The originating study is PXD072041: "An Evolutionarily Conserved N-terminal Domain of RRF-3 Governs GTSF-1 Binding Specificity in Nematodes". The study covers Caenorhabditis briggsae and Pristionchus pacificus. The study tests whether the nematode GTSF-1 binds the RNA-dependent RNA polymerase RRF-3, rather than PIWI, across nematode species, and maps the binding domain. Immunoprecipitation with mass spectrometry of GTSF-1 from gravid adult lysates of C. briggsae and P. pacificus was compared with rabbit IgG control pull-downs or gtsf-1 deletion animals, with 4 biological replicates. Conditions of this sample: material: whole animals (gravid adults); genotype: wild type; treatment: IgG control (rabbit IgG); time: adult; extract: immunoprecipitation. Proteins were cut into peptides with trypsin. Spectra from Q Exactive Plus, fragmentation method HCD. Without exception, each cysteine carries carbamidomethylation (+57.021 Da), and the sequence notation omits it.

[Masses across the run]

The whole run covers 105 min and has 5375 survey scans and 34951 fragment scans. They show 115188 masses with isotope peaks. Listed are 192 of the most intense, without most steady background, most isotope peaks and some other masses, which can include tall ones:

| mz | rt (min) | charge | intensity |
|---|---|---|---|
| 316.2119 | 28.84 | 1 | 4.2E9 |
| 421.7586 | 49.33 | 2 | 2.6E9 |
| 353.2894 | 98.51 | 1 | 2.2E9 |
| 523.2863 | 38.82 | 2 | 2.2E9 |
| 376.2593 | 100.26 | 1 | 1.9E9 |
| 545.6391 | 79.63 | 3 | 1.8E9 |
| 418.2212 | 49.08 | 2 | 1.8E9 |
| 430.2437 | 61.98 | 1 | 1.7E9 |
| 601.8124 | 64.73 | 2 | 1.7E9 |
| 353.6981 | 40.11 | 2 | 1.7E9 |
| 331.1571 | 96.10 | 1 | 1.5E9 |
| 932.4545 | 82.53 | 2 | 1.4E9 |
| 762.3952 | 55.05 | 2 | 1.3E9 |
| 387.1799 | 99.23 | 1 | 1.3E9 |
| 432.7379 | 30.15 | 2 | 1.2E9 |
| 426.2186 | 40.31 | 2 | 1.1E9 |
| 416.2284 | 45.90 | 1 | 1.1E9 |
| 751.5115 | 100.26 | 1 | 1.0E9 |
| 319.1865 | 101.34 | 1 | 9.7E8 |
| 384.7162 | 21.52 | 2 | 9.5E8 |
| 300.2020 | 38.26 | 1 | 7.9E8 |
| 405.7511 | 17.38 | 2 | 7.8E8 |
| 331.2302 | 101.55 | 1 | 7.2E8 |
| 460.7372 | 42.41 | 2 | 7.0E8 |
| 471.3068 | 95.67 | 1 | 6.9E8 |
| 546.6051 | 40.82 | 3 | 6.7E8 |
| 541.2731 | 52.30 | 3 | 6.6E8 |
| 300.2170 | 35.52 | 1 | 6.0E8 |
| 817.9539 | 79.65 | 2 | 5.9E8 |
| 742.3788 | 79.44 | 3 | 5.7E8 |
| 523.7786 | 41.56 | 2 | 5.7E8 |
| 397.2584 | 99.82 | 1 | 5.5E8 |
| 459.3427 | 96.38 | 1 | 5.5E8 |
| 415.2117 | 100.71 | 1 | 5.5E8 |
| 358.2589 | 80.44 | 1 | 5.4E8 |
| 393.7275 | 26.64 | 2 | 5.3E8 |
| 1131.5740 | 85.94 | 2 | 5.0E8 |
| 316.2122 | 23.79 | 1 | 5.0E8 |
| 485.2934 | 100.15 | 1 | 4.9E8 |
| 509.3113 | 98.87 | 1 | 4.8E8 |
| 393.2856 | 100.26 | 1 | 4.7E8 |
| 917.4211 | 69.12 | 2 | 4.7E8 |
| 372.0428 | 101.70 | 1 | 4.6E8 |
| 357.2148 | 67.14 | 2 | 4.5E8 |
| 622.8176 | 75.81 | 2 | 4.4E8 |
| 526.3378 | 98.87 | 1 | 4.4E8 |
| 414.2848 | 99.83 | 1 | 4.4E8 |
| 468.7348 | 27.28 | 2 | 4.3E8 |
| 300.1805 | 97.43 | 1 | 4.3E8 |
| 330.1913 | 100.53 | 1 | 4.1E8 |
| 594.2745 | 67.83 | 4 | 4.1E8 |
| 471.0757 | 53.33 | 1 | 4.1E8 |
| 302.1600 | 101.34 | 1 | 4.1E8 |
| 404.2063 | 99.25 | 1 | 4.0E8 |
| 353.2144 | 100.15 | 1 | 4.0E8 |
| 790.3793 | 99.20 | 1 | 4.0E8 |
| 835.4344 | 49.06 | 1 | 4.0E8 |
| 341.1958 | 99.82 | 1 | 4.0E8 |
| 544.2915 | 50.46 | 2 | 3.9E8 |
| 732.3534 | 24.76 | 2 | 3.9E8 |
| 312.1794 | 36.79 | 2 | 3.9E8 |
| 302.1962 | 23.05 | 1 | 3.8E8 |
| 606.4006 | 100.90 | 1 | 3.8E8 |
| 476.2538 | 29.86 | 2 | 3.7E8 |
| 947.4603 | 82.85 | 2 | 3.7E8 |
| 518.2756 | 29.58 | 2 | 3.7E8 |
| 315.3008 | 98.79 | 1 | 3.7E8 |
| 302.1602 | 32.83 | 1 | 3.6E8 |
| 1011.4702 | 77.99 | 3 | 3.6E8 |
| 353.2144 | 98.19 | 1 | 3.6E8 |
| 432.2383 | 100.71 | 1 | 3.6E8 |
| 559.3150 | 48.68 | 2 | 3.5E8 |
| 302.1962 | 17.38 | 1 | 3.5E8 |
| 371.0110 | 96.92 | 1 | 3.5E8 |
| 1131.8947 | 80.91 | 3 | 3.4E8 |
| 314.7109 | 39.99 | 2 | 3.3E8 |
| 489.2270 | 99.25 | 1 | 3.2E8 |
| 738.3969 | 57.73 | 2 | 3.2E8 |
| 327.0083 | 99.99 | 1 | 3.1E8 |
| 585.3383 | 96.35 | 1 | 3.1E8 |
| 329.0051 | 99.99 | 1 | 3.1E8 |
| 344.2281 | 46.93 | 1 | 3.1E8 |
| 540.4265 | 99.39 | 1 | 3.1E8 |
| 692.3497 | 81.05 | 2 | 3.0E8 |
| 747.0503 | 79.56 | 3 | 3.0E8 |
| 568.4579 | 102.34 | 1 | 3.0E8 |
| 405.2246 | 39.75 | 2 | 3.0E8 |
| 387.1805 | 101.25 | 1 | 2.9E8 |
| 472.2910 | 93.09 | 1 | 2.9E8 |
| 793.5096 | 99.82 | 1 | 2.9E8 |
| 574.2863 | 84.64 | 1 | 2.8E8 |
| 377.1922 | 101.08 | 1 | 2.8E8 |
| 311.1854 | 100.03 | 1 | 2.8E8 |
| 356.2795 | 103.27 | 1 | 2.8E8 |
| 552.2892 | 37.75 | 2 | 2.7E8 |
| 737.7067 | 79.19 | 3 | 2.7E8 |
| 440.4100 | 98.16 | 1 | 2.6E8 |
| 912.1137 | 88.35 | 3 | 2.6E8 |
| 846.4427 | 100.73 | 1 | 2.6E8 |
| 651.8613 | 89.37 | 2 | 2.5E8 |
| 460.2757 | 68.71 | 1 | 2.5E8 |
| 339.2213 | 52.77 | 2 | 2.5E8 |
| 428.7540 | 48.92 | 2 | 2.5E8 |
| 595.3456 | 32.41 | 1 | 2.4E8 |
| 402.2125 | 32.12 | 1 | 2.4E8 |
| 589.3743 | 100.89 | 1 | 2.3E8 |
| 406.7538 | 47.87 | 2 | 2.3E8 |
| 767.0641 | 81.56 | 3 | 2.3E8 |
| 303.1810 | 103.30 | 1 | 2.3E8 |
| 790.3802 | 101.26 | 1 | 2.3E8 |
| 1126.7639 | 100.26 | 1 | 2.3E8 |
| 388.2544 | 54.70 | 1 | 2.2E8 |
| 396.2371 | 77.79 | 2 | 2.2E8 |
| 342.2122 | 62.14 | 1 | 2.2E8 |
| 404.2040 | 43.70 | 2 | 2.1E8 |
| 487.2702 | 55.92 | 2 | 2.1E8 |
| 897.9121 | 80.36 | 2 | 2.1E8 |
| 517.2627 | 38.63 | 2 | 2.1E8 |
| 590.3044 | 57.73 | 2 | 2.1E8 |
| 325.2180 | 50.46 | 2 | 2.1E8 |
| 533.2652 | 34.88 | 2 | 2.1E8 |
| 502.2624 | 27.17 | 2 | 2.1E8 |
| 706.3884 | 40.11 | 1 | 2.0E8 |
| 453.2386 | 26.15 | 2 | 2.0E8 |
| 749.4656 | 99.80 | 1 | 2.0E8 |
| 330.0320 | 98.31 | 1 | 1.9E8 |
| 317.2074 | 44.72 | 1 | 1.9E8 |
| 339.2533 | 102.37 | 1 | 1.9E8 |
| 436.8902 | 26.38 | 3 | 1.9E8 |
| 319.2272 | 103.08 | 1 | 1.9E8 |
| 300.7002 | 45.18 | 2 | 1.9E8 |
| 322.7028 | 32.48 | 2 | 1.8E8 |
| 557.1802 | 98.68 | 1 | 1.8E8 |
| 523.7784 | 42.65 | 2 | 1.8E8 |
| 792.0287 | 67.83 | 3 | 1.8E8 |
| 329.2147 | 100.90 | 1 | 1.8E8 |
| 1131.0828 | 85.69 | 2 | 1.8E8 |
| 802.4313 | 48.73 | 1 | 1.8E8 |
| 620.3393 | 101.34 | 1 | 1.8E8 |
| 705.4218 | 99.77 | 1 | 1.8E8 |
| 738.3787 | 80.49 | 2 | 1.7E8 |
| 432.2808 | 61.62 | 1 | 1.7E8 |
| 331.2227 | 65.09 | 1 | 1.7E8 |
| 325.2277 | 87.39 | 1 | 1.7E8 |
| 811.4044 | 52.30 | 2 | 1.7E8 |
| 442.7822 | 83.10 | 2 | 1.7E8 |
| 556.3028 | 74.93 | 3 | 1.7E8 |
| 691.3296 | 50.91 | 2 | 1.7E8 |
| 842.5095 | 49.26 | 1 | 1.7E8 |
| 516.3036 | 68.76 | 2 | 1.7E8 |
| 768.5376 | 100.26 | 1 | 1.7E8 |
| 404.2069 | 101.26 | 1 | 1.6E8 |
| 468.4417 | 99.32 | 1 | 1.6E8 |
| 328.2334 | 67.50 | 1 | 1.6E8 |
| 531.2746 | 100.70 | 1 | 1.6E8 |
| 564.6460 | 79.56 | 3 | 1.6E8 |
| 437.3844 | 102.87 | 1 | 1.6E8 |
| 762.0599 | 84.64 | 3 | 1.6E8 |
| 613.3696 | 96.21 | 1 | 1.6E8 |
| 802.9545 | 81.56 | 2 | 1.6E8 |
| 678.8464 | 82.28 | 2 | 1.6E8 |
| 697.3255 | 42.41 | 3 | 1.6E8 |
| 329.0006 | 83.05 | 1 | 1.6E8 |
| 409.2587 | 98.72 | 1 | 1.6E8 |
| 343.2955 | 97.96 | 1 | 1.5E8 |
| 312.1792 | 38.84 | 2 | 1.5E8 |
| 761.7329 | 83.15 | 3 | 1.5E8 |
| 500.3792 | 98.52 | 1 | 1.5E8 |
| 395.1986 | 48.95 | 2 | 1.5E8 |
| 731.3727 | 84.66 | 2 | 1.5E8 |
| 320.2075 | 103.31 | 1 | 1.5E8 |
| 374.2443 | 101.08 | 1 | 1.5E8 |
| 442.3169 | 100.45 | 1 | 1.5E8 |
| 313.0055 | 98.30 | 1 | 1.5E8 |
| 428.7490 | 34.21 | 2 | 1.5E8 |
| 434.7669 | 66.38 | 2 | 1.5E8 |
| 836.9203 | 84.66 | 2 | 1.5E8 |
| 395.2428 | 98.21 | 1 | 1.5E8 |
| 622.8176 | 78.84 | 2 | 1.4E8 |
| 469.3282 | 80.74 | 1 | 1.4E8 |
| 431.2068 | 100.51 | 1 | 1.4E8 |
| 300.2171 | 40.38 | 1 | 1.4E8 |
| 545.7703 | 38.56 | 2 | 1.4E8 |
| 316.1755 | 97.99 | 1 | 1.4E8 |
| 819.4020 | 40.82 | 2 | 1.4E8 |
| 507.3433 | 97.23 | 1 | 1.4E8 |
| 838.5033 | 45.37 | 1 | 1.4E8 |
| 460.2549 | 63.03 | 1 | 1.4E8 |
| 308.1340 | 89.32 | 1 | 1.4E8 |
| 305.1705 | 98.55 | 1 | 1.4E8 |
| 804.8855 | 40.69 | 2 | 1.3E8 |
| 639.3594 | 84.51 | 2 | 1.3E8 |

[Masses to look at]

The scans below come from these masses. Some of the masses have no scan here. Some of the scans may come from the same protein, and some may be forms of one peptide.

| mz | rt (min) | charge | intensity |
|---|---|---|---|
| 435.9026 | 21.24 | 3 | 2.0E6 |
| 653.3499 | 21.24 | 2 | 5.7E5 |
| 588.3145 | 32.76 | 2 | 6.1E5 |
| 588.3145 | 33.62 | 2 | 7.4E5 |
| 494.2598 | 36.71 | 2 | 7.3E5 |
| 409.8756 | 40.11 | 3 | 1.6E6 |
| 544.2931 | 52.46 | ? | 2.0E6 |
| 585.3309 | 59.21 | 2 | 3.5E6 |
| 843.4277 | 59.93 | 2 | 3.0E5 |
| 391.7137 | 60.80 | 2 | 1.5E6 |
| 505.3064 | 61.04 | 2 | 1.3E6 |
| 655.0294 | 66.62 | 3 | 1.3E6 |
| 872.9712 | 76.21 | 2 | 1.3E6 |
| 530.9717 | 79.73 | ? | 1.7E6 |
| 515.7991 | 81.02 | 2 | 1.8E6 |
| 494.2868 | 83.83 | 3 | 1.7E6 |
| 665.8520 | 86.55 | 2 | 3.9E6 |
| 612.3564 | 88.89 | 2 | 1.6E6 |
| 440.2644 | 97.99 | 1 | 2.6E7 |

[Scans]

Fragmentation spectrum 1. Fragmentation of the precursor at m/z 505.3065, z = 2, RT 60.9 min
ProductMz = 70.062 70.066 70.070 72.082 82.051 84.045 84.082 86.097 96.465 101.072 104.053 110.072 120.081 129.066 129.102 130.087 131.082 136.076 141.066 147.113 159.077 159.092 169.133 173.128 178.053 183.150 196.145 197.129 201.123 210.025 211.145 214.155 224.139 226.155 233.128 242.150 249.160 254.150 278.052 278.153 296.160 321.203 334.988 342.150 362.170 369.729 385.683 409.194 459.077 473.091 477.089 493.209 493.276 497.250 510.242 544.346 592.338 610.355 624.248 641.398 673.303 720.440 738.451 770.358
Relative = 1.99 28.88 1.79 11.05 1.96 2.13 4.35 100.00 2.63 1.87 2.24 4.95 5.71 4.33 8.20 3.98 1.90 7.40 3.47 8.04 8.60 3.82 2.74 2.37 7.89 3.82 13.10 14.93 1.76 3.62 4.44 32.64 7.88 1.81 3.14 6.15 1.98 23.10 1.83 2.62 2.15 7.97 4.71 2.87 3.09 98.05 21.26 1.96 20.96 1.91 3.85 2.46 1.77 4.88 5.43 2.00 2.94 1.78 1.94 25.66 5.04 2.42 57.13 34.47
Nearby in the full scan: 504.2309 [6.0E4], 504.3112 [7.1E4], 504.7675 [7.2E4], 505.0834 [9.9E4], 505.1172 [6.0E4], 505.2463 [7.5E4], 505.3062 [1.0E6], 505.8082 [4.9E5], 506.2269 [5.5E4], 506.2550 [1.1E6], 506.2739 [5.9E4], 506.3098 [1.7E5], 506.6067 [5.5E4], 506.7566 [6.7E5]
Proposed sequence: ASLPPGLQVK 0.85
From: a variant or close relative of Large ribosomal subunit protein eL38 (WBGene00090864, A0A2A6BWG3, Pristionchus pacificus)
Ions assigned: 147.113: y1, 544.346: y5, 641.398: y6, 321.203: y6 2+, 738.451: y7, 369.729: y7 2+, 159.077: b2, 129.102: y1-H2O, 130.087: y1-NH3, 141.066: b2-H2O, 254.150: b3-H2O, 131.082: a2, 173.128: int. SL-CO, 183.150: int. LP-CO, 201.123: int. SL, 211.145: int. LP, 214.155: int. LQ-CO, 242.150: int. LQ, 493.276: int. PPGLQ, 70.066: immonium P, 72.082: immonium V, 84.045: immonium Q-NH3, 84.082: immonium K-NH3, 86.097: immonium L/I, 101.072: immonium Q

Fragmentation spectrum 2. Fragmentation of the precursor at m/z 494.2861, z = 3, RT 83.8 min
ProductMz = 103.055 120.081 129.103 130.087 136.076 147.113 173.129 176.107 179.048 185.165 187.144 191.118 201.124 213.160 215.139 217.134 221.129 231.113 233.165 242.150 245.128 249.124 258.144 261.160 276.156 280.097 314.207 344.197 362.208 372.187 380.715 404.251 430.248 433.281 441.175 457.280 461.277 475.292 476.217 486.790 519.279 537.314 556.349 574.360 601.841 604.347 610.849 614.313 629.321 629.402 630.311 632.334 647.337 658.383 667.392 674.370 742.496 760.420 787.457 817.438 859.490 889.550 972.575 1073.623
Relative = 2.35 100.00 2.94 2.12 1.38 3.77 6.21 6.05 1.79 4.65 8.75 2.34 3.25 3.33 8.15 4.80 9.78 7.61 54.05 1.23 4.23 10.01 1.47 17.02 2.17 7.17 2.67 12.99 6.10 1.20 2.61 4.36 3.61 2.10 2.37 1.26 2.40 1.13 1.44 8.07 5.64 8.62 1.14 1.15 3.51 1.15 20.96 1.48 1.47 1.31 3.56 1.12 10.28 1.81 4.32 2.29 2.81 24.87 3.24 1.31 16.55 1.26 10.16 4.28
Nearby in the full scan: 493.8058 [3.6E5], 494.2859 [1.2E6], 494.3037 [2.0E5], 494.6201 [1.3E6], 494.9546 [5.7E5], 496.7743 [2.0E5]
Proposed sequence: FLFTLVIQDKEK 0.99
From: Large ribosomal subunit protein eL38 (WBGene00090864, A0A2A6BWG3, Pristionchus pacificus)
Ions assigned: 147.113: y1, 276.156: y2, 404.251: y3, 519.279: y4, 647.337: y5, 760.420: y6, 380.715: y6 2+, 859.490: y7, 430.248: y7 2+, 972.575: y8, 486.790: y8 2+, 1073.623: y9, 537.314: y9 2+, 610.849: y10 2+, 667.392: y11 2+, 261.160: b2, 129.103: y1-H2O, 130.087: y1-NH3, 258.144: y2-H2O, 629.321: y5-H2O, 630.311: y5-NH3, 601.841: y10-H2O 2+, 658.383: y11-H2O 2+, 604.347: b5-H2O, 233.165: a2, 185.165: int. LV-CO, 187.144: int. TL-CO, 213.160: int. LV, 215.139: int. TL, 221.129: int. FT-CO, 231.113: int. FT-H2O, 242.150: int. IQ, 249.124: int. FT, 314.207: int. TLV, 344.197: int. LFT-H2O, 362.208: int. LFT, 372.187: int. QDK, 461.277: int. FTLV, 475.292: int. LFTL, 120.081: immonium F

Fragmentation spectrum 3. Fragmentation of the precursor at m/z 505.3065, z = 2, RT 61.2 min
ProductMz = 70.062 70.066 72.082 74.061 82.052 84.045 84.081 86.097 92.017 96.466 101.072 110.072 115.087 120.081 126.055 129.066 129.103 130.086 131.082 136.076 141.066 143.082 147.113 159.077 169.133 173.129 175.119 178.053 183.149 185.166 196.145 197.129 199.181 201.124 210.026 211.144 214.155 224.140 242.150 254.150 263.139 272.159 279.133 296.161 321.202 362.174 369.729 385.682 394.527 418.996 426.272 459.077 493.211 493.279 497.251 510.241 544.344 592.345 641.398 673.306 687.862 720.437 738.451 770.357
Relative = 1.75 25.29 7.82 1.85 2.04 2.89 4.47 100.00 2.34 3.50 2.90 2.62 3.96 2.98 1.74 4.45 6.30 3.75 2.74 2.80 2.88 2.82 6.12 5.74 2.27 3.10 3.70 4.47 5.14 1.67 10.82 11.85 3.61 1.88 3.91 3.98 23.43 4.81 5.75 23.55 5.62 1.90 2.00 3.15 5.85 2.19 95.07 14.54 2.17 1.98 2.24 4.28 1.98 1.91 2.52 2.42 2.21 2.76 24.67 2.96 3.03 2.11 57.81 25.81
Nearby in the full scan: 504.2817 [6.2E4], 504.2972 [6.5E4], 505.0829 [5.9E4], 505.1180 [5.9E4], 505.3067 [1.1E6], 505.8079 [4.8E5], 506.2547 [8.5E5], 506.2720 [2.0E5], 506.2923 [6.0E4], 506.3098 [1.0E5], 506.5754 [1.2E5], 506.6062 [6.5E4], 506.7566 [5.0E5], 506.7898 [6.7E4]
Same precursor as scan 1 and at about the same time. Recurring here: that scan's b2, y1, y5, y6, y6 2+, y7 and y7 2+.
Proposed sequence: ASLPPGLQVK 0.85
From: a variant or close relative of Large ribosomal subunit protein eL38 (WBGene00090864, A0A2A6BWG3, Pristionchus pacificus)
Ions assigned: 147.113: y1, 544.344: y5, 641.398: y6, 321.202: y6 2+, 738.451: y7, 369.729: y7 2+, 426.272: y8 2+, 159.077: b2, 272.159: b3, 129.103: y1-H2O, 130.086: y1-NH3, 141.066: b2-H2O, 254.150: b3-H2O, 131.082: a2, 173.129: int. SL-CO, 183.149: int. LP-CO, 201.124: int. SL, 211.144: int. LP, 214.155: int. LQ-CO, 242.150: int. LQ, 493.279: int. PPGLQ, 592.345: int. PPGLQV, 70.066: immonium P, 72.082: immonium V, 84.045: immonium Q-NH3, 84.081: immonium K-NH3, 86.097: immonium L/I, 101.072: immonium Q

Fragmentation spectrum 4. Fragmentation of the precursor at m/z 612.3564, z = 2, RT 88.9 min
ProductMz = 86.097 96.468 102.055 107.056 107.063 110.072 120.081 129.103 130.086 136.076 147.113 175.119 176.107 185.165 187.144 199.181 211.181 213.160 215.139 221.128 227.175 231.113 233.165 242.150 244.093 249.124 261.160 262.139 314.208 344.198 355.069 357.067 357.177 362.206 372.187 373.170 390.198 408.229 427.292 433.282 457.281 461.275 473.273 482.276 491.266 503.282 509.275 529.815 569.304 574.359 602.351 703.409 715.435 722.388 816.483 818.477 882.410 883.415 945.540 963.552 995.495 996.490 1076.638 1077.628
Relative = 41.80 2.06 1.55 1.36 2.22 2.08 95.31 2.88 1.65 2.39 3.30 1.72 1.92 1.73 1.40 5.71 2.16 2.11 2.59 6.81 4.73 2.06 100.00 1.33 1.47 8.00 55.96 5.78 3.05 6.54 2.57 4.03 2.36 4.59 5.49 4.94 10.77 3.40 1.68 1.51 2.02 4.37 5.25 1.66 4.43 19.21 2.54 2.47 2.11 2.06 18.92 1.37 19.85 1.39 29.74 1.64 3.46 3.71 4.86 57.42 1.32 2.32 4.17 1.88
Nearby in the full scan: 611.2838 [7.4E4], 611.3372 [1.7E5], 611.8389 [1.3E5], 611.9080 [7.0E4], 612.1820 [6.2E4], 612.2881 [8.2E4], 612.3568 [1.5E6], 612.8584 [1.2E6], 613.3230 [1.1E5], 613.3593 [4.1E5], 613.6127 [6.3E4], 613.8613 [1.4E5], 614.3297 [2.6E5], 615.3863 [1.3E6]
Relative to scan 2, the neutral mass is about 257.14 Da lighter. The peaks in common include scan 2's b2 and y1. Shifted by that mass: scan 2's y4 to 262.139 (y2 here), y5 to 390.198 (y3 here), y6 to 503.282 (y4 here), y7 to 602.351 (y5 here), y8 to 715.435 (y6 here).
Proposed sequence: FLFTLVIQDK 0.99
From: Large ribosomal subunit protein eL38 (WBGene00090864, A0A2A6BWG3, Pristionchus pacificus)
Ions assigned: 147.113: y1, 262.139: y2, 390.198: y3, 503.282: y4, 602.351: y5, 715.435: y6, 816.483: y7, 963.552: y8, 482.276: y8 2+, 1076.638: y9, 261.160: b2, 408.229: b3, 509.275: b4, 129.103: y1-H2O, 130.086: y1-NH3, 372.187: y3-H2O, 373.170: y3-NH3, 473.273: y8-H2O 2+, 529.815: y9-H2O 2+, 491.266: b4-H2O, 945.540: b8-NH3, 233.165: a2, 185.165: int. LV-CO, 187.144: int. TL-CO, 213.160: int. LV, 215.139: int. TL, 221.128: int. FT-CO, 231.113: int. FT-H2O, 242.150: int. IQ, 244.093: int. QD, 249.124: int. FT, 314.208: int. TLV, 344.198: int. LFT-H2O, 357.177: int. IQD, 362.206: int. LFT, 427.292: int. TLVI, 461.275: int. FTLV, 86.097: immonium L/I, 120.081: immonium F

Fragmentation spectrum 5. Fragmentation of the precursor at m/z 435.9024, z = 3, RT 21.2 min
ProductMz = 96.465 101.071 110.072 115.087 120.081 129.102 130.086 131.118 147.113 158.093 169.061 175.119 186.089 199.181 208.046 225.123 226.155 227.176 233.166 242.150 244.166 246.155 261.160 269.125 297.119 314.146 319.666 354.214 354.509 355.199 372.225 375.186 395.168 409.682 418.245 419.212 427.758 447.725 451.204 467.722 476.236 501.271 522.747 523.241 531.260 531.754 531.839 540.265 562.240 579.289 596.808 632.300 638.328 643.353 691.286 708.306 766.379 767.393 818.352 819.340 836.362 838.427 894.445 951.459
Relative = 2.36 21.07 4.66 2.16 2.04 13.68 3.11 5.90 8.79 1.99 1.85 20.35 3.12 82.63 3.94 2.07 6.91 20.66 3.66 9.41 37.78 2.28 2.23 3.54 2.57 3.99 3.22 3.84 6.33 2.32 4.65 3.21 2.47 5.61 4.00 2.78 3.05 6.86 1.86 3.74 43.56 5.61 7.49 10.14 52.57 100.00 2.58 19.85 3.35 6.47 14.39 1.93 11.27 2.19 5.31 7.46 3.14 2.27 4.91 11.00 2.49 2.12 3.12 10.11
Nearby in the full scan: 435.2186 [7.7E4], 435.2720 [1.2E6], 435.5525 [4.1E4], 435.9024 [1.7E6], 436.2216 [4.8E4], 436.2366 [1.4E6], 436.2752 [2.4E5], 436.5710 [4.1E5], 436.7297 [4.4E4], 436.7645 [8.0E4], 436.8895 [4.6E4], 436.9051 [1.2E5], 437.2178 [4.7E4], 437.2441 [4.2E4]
Proposed sequence: LLQGGAQHEQPK 0.99
From: Large ribosomal subunit protein eL38 (WBGene00090864, A0A2A6BWG3, Pristionchus pacificus)
Ions assigned: 147.113: y1, 244.166: y2, 372.225: y3, 501.271: y4, 638.328: y5, 319.666: y5 2+, 766.379: y6, 419.212: y7 2+, 894.445: y8, 447.725: y8 2+, 951.459: y9, 476.236: y9 2+, 540.265: y10 2+, 596.808: y11 2+, 227.176: b2, 129.102: y1-H2O, 130.086: y1-NH3, 226.155: y2-H2O, 354.214: y3-H2O, 355.199: y3-NH3, 375.186: y6-NH3 2+, 467.722: y9-NH3 2+, 531.260: y10-H2O 2+, 531.754: y10-NH3 2+, 199.181: a2, 158.093: int. QG-CO, 186.089: int. QG, 242.150: int. LQ, 314.146: int. QGGA, 395.168: int. QHE, 101.071: immonium Q, 110.072: immonium H

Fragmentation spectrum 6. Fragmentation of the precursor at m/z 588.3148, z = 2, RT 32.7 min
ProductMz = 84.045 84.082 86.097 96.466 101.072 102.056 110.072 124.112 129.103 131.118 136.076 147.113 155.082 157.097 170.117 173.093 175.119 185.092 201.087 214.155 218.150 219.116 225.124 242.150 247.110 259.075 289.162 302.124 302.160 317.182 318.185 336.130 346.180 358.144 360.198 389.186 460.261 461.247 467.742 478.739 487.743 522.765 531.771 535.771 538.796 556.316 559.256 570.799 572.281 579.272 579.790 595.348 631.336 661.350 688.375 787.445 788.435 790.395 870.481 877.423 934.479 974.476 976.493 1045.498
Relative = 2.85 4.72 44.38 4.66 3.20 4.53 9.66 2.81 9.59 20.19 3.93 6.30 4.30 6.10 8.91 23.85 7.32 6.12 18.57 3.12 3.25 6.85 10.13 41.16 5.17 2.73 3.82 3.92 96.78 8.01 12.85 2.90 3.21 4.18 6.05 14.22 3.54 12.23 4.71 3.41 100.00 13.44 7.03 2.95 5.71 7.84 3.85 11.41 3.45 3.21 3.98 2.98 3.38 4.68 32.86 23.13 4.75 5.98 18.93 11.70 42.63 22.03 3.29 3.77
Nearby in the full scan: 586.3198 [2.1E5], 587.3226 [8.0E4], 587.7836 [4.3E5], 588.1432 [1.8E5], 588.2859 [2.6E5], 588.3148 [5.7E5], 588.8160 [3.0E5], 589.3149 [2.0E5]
Proposed sequence: LQM[Oxidation]VVQTANR 0.99
From: Large ribosomal subunit protein eL38 (WBGene00090864, A0A2A6BWG3, Pristionchus pacificus)
Ions assigned: 175.119: y1, 289.162: y2, 360.198: y3, 461.247: y4, 688.375: y6, 787.445: y7, 934.479: y8, 467.742: y8 2+, 531.771: y9 2+, 242.150: b2, 389.186: b3, 572.281: y5-NH3, 870.481: y8-CH4SO, 522.765: y9-H2O 2+, 225.124: b2-NH3, 214.155: a2, 556.316: precursor-CH4SO 2+, 346.180: int. M[Oxidation]VV, 84.045: immonium Q-NH3, 86.097: immonium L/I, 101.072: immonium Q

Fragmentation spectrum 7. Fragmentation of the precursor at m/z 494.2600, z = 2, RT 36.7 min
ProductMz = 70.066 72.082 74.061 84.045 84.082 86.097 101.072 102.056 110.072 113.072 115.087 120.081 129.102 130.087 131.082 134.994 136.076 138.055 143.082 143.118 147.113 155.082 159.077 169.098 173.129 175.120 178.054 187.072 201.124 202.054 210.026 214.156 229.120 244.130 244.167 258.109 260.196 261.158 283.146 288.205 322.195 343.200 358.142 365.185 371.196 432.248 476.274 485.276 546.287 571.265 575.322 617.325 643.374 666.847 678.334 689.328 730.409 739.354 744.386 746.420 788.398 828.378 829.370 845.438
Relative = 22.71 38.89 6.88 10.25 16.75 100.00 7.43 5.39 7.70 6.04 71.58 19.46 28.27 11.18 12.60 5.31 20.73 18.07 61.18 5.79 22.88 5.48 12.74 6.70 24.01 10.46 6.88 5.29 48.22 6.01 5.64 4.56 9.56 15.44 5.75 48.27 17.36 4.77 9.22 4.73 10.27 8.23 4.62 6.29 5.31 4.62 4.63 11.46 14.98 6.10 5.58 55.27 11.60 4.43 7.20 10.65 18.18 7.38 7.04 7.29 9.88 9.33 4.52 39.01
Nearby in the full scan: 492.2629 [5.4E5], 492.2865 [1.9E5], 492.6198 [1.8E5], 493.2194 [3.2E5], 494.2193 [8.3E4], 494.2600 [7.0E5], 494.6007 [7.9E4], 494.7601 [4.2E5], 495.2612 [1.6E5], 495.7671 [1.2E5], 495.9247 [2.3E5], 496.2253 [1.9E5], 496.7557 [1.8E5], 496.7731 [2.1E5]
Proposed sequence: AADIANGDLK 0.99
From: Large ribosomal subunit protein eL38 (WBGene00090864, A0A2A6BWG3, Pristionchus pacificus)
Ions assigned: 147.113: y1, 260.196: y2, 432.248: y4, 546.287: y5, 617.325: y6, 730.409: y7, 845.438: y8, 143.082: b2, 258.109: b3, 371.196: b4, 129.102: y1-H2O, 130.087: y1-NH3, 115.087: a2, 343.200: a4, 159.077: int. AD-CO, 187.072: int. AD, 201.124: int. DI-CO, 229.120: int. DI, 84.082: immonium K-NH3, 86.097: immonium L/I

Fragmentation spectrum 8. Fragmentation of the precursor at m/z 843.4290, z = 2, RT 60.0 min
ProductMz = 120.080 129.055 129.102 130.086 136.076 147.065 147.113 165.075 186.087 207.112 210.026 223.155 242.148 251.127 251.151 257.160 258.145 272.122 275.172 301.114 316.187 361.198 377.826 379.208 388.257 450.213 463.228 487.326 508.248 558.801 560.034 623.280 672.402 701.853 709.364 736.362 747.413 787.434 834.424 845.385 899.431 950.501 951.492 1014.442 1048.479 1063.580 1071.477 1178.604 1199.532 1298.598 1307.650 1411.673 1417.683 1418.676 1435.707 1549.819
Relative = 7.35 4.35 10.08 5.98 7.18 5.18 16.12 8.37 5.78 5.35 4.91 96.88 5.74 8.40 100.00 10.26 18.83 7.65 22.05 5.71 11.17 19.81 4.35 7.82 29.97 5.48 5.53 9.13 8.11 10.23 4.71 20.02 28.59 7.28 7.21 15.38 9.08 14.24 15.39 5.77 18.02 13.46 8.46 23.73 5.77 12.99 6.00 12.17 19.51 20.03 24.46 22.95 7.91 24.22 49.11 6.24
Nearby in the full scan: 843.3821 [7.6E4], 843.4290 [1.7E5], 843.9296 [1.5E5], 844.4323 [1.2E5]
Proposed sequence: HIQEDLYDGQVLQK 0.99
From: Large ribosomal subunit protein eL38 (WBGene00090864, A0A2A6BWG3, Pristionchus pacificus)
Ions assigned: 147.113: y1, 275.172: y2, 388.257: y3, 487.326: y4, 672.402: y6, 787.434: y7, 950.501: y8, 1063.580: y9, 1178.604: y10, 1307.650: y11, 1435.707: y12, 251.151: b2, 379.208: b3, 508.248: b4, 623.280: b5, 736.362: b6, 899.431: b7, 450.213: b7 2+, 1014.442: b8, 1071.477: b9, 1199.532: b10, 1298.598: b11, 1411.673: b12, 129.102: y1-H2O, 130.086: y1-NH3, 257.160: y2-H2O, 258.145: y2-NH3, 1417.683: y12-H2O, 1418.676: y12-NH3, 709.364: y12-H2O 2+, 361.198: b3-H2O, 223.155: a2, 834.424: precursor-H2O 2+, 186.087: int. GQ, 242.148: int. IQ, 301.114: int. DGQ, 136.076: immonium Y

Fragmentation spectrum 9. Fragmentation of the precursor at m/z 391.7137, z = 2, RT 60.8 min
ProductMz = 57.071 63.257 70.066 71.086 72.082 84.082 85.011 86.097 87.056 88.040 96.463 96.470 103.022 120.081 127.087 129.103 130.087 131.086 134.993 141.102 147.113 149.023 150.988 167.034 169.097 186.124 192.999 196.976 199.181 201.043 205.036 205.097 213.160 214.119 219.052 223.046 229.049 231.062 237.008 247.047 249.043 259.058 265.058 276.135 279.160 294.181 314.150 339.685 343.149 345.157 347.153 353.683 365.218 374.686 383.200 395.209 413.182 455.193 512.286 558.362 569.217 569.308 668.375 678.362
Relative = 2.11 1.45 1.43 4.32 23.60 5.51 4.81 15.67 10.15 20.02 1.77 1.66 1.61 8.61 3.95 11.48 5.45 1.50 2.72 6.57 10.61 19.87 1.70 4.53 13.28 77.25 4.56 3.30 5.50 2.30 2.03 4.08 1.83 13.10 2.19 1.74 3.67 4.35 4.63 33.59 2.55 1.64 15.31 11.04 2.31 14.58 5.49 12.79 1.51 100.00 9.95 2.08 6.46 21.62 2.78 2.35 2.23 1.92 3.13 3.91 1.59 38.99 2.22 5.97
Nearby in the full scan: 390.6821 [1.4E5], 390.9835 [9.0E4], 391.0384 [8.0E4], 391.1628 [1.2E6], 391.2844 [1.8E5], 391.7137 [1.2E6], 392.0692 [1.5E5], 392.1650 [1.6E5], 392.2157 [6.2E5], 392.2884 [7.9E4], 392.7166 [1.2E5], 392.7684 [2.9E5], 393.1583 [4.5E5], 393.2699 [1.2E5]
Proposed sequence: NVGFAFK 0.99
From: Large ribosomal subunit protein eL38 (WBGene00090864, A0A2A6BWG3, Pristionchus pacificus)
Ions assigned: 147.113: y1, 294.181: y2, 365.218: y3, 512.286: y4, 569.308: y5, 668.375: y6, 214.119: b2, 129.103: y1-H2O, 130.087: y1-NH3, 87.056: a1, 186.124: a2, 383.200: precursor-NH3 2+, 276.135: int. GFA, 72.082: immonium V, 84.082: immonium K-NH3, 120.081: immonium F

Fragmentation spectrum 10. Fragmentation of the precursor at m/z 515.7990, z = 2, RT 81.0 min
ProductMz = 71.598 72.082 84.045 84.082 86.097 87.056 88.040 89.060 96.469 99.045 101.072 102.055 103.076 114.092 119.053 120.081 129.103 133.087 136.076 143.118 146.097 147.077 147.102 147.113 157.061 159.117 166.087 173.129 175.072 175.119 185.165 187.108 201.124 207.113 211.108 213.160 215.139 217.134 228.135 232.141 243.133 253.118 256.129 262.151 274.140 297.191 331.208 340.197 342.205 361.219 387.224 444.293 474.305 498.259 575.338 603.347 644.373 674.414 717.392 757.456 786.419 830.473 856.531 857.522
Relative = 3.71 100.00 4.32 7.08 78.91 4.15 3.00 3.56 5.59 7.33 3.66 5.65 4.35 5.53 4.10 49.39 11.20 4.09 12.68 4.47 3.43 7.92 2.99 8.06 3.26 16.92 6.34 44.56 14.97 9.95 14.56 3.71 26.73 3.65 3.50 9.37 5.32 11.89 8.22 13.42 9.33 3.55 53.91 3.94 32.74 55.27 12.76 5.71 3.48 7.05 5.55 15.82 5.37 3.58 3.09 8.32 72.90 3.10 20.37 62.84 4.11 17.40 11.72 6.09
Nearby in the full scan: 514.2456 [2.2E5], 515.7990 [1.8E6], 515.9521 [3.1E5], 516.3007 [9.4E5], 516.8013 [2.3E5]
Proposed sequence: SLLNELVSR 0.95
From: Mat-3 (WBGene00091987, A0A2A6BQG2, Pristionchus pacificus)
Ions assigned: 175.119: y1, 262.151: y2, 361.219: y3, 474.305: y4, 603.347: y5, 717.392: y6, 830.473: y7, 201.124: b2, 173.129: a2, 342.205: int. ELV, 72.082: immonium V, 84.045: immonium E-H2O, 86.097: immonium L/I, 87.056: immonium N, 102.055: immonium E

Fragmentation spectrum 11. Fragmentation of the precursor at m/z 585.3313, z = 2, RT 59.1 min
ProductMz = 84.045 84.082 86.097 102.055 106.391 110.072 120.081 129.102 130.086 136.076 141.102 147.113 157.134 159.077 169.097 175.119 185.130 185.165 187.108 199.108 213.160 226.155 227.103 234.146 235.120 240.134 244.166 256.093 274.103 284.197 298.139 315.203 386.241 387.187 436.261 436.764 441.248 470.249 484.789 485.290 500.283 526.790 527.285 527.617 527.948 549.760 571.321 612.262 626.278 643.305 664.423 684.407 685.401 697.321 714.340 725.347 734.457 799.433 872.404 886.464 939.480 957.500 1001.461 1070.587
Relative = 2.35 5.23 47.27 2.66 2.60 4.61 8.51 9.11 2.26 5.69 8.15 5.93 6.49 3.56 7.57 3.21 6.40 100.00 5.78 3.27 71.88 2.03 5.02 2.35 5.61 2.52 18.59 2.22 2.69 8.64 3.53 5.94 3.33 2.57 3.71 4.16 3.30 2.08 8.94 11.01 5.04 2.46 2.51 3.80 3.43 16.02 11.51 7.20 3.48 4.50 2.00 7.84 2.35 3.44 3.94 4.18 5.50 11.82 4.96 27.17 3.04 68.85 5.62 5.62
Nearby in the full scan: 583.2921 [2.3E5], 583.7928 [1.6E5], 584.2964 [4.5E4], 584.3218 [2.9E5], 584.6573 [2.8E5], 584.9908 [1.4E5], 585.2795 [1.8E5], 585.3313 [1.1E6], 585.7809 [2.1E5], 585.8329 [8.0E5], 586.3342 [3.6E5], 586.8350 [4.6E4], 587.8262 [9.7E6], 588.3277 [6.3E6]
Proposed sequence: VLASDLANAAPK 0.99
From: Dlat-1 (WBGene00273094, A0A2A6C5V5, Pristionchus pacificus)
Ions assigned: 147.113: y1, 244.166: y2, 315.203: y3, 386.241: y4, 500.283: y5, 571.321: y6, 684.407: y7, 799.433: y8, 886.464: y9, 957.500: y10, 1070.587: y11, 213.160: b2, 284.197: b3, 129.102: y1-H2O, 130.086: y1-NH3, 226.155: y2-H2O, 470.249: y10-H2O 2+, 526.790: y11-H2O 2+, 527.285: y11-NH3 2+, 185.165: a2, 141.102: int. AP-CO, 157.134: int. LA-CO, 159.077: int. AS, 169.097: int. AP, 185.130: int. LA, 240.134: int. AAP, 256.093: int. ASD-H2O, 274.103: int. ASD, 387.187: int. LASD, 84.082: immonium K-NH3, 86.097: immonium L/I

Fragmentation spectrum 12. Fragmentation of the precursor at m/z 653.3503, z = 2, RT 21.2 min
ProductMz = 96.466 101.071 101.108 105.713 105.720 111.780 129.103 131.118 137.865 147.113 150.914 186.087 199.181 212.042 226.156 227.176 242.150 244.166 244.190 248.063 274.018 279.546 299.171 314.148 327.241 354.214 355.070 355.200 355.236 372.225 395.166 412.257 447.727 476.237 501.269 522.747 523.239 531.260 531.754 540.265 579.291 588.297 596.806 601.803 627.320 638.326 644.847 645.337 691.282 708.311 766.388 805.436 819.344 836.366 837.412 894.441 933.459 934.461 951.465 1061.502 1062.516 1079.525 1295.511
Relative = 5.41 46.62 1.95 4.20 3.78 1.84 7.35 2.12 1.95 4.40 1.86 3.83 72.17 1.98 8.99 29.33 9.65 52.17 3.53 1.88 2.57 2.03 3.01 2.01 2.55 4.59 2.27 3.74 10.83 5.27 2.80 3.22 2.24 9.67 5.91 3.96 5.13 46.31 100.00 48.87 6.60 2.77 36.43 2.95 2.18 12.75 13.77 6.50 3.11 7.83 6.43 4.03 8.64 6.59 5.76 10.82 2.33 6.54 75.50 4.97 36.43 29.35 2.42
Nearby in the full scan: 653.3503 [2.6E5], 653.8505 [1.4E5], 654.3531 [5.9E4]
The same neutral mass as scan 5, in a different charge state and at about the same time. Recurring here: that scan's y5, y6, y8, y8 2+, y9, y9 2+, y10 2+ and y11 2+.
Proposed sequence: LLQGGAQHEQPK 0.99
From: Large ribosomal subunit protein eL38 (WBGene00090864, A0A2A6BWG3, Pristionchus pacificus)
Ions assigned: 147.113: y1, 244.166: y2, 372.225: y3, 501.269: y4, 638.326: y5, 766.388: y6, 837.412: y7, 894.441: y8, 447.727: y8 2+, 951.465: y9, 476.237: y9 2+, 1079.525: y10, 540.265: y10 2+, 596.806: y11 2+, 227.176: b2, 355.236: b3, 412.257: b4, 805.436: b8, 129.103: y1-H2O, 226.156: y2-H2O, 354.214: y3-H2O, 355.200: y3-NH3, 933.459: y9-H2O, 1061.502: y10-H2O, 531.260: y10-H2O 2+, 531.754: y10-NH3 2+, 588.297: y11-NH3 2+, 199.181: a2, 327.241: a3, 186.087: int. QG, 242.150: int. LQ, 299.171: int. LQG, 314.148: int. QGGA, 395.166: int. QHE, 101.071: immonium Q, 101.108: immonium K

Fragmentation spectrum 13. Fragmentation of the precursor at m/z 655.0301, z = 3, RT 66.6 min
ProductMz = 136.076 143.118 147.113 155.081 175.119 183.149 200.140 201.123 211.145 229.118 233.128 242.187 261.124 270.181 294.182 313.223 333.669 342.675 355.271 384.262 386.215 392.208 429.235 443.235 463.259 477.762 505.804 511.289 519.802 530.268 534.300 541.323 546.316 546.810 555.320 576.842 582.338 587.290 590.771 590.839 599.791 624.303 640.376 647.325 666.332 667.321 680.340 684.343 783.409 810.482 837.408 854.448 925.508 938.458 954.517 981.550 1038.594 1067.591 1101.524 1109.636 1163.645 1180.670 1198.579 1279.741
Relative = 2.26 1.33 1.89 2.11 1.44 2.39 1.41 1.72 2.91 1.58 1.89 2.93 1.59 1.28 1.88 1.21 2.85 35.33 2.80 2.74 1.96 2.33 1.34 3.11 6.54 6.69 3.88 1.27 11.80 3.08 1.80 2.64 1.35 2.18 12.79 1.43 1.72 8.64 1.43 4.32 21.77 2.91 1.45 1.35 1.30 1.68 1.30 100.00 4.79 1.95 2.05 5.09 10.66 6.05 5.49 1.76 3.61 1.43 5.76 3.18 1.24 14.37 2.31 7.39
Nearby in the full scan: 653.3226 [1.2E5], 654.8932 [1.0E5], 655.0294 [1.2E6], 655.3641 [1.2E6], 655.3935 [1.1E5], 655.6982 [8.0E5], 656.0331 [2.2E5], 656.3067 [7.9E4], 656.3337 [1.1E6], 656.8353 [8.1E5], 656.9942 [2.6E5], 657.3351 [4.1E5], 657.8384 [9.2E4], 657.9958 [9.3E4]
Proposed sequence: KLAAQQGIDLAAVPGSGPGGR 0.99
From: Dlat-1 (WBGene00273094, A0A2A6C5V5, Pristionchus pacificus)
Ions assigned: 175.119: y1, 386.215: y4, 443.235: y5, 530.268: y6, 587.290: y7, 684.343: y8, 342.675: y8 2+, 783.409: y9, 392.208: y9 2+, 854.448: y10, 242.187: b2, 313.223: b3, 384.262: b4, 640.376: b6, 810.482: b8, 925.508: b9, 463.259: b9 2+, 1038.594: b10, 519.802: b10 2+, 1109.636: b11, 555.320: b11 2+, 1180.670: b12, 590.839: b12 2+, 1279.741: b13, 666.332: y8-H2O, 667.321: y8-NH3, 333.669: y8-H2O 2+, 511.289: b10-NH3 2+, 546.316: b11-H2O 2+, 546.810: b11-NH3 2+, 1163.645: b12-NH3, 155.081: int. PG, 201.123: int. ID-CO, 229.118: int. ID

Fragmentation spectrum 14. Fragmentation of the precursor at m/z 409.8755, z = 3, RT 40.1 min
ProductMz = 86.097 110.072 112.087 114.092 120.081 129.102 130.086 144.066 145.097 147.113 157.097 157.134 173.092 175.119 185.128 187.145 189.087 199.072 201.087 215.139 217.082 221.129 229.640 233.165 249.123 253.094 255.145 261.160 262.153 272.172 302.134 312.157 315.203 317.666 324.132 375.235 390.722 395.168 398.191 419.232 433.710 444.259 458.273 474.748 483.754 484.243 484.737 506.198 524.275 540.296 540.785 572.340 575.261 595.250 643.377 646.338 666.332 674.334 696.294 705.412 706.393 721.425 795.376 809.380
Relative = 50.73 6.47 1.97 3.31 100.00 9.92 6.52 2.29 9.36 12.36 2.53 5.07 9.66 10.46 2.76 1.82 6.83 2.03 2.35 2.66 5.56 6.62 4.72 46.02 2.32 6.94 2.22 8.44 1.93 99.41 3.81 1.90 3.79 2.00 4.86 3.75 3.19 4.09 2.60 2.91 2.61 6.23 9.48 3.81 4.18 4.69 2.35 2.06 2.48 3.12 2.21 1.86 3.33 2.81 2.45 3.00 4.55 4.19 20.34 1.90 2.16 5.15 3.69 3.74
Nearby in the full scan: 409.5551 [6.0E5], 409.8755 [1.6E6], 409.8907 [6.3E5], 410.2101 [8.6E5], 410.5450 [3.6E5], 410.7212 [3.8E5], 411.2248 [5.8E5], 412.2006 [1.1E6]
Proposed sequence: FLTAEAAHDPR 0.99
From: Large ribosomal subunit protein eL38 (WBGene00090864, A0A2A6BWG3, Pristionchus pacificus)
Ions assigned: 175.119: y1, 272.172: y2, 666.332: y6, 795.376: y7, 398.191: y7 2+, 433.710: y8 2+, 261.160: b2, 255.145: y2-NH3, 233.165: a2, 145.097: int. TA-CO, 173.092: int. TA, 187.145: int. LT-CO, 201.087: int. AE, 215.139: int. LT, 253.094: int. HD, 302.134: int. TAE, 324.132: int. AHD, 395.168: int. AAHD, 86.097: immonium L/I, 110.072: immonium H, 112.087: immonium R-NH3, 120.081: immonium F

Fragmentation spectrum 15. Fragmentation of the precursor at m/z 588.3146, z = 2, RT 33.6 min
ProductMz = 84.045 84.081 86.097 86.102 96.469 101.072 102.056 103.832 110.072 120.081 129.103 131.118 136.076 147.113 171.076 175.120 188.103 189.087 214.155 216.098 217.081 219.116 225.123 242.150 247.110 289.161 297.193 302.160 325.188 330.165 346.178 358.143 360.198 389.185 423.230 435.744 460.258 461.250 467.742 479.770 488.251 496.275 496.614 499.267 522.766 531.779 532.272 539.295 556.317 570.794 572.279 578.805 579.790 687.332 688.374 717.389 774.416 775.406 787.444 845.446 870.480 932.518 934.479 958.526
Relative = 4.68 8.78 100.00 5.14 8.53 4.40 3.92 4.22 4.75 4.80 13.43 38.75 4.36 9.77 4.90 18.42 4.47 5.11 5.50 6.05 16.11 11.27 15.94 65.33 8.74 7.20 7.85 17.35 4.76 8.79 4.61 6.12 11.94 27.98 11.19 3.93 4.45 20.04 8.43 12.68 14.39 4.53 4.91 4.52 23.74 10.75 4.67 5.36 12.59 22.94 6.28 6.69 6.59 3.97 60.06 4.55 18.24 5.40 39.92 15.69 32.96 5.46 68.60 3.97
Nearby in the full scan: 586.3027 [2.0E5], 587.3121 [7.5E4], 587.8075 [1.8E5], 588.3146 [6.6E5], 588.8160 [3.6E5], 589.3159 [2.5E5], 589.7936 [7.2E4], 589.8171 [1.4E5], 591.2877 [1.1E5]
The same precursor as scan 6. The peaks in common include that scan's y1, y2, y3, y4, y6, y7, y8 and y8 2+.
Proposed sequence: LQM[Oxidation]VVQTANR 0.99
From: Large ribosomal subunit protein eL38 (WBGene00090864, A0A2A6BWG3, Pristionchus pacificus)
Ions assigned: 175.120: y1, 289.161: y2, 360.198: y3, 461.250: y4, 688.374: y6, 787.444: y7, 934.479: y8, 467.742: y8 2+, 242.150: b2, 389.185: b3, 488.251: b4, 572.279: y5-NH3, 870.480: y8-CH4SO, 435.744: y8-CH4SO 2+, 522.766: y9-H2O 2+, 225.123: b2-NH3, 325.188: b3-CH4SO, 214.155: a2, 460.258: a4, 556.317: precursor-CH4SO 2+, 219.116: int. M[Oxidation]V-CO, 247.110: int. M[Oxidation]V, 346.178: int. M[Oxidation]VV, 84.045: immonium Q-NH3, 86.097: immonium L/I, 101.072: immonium Q

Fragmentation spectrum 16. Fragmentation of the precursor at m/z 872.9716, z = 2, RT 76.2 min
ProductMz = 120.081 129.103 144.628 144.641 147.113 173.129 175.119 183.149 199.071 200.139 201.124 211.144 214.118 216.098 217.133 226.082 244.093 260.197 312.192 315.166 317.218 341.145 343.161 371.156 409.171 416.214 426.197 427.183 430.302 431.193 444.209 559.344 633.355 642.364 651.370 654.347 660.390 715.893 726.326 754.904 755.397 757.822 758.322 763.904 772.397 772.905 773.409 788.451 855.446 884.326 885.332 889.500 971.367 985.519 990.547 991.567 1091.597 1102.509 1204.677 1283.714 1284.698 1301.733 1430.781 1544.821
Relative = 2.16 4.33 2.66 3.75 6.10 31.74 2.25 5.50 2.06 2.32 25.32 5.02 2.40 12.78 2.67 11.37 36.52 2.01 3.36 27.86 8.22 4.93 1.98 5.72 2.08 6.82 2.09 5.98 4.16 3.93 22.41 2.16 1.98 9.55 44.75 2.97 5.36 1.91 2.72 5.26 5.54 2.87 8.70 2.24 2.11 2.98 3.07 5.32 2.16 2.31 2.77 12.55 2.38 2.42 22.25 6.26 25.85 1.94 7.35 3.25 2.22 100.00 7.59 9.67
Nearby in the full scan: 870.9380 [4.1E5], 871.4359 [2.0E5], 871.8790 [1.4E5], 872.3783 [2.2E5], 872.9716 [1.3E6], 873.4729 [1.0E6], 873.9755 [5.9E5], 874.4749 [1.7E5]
Proposed sequence: TVNEPLTTTQTELGLK 0.99
From: Large ribosomal subunit protein eL38 (WBGene00090864, A0A2A6BWG3, Pristionchus pacificus)
Ions assigned: 147.113: y1, 260.197: y2, 317.218: y3, 430.302: y4, 559.344: y5, 660.390: y6, 788.451: y7, 889.500: y8, 990.547: y9, 1091.597: y10, 1204.677: y11, 1301.733: y12, 651.370: y12 2+, 1430.781: y13, 715.893: y13 2+, 1544.821: y14, 772.905: y14 2+, 201.124: b2, 315.166: b3, 444.209: b4, 654.347: b6, 755.397: b7, 129.103: y1-H2O, 1283.714: y12-H2O, 1284.698: y12-NH3, 642.364: y12-H2O 2+, 763.904: y14-H2O 2+, 426.197: b4-H2O, 427.183: b4-NH3, 173.129: a2, 416.214: a4, 183.149: int. PL-CO, 211.144: int. PL, 214.118: int. VN, 216.098: int. NE-CO, 226.082: int. NE-H2O, 244.093: int. NE, 312.192: int. PLT, 341.145: int. NEP, 343.161: int. VNE, 773.409: y14 2+ 13C

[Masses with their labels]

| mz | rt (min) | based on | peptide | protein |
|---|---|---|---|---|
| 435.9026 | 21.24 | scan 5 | LLQGGAQHEQPK | Large ribosomal subunit protein eL38 (A0A2A6BWG3) |
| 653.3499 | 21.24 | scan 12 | LLQGGAQHEQPK | Large ribosomal subunit protein eL38 (A0A2A6BWG3) |
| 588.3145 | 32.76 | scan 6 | LQM[Oxidation]VVQTANR | Large ribosomal subunit protein eL38 (A0A2A6BWG3) |
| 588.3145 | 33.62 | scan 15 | LQM[Oxidation]VVQTANR | Large ribosomal subunit protein eL38 (A0A2A6BWG3) |
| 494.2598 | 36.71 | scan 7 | AADIANGDLK | Large ribosomal subunit protein eL38 (A0A2A6BWG3) |
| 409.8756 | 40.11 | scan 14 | FLTAEAAHDPR | Large ribosomal subunit protein eL38 (A0A2A6BWG3) |
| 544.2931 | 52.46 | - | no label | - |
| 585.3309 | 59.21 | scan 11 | VLASDLANAAPK | Dlat-1 (A0A2A6C5V5) |
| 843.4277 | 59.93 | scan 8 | HIQEDLYDGQVLQK | Large ribosomal subunit protein eL38 (A0A2A6BWG3) |
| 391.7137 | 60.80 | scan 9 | NVGFAFK | Large ribosomal subunit protein eL38 (A0A2A6BWG3) |
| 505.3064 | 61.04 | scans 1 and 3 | ASLPPGLQVK | a variant or close relative of Large ribosomal subunit protein eL38 (A0A2A6BWG3) |
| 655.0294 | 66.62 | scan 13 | KLAAQQGIDLAAVPGSGPGGR | Dlat-1 (A0A2A6C5V5) |
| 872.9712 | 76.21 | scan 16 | TVNEPLTTTQTELGLK | Large ribosomal subunit protein eL38 (A0A2A6BWG3) |
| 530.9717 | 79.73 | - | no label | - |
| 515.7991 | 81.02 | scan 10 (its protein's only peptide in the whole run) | SLLNELVSR | Mat-3 (A0A2A6BQG2) (rests on one peptide) |
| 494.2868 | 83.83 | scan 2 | FLFTLVIQDKEK | Large ribosomal subunit protein eL38 (A0A2A6BWG3) |
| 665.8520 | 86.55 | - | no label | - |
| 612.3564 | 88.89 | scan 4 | FLFTLVIQDK | Large ribosomal subunit protein eL38 (A0A2A6BWG3) |
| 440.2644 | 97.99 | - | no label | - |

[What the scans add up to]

- Scans 1, 2, 3, 4, 5, 6, 7, 8, 9, 12, 14, 15 and 16: 10 peptides of Large ribosomal subunit protein eL38 (WBGene00090864, A0A2A6BWG3, Pristionchus pacificus) or of its close relatives.
- Scans 11 and 13: 2 peptides of Dlat-1 (WBGene00273094, A0A2A6C5V5, Pristionchus pacificus). These scans cover residues 238-270 of its 395 residues.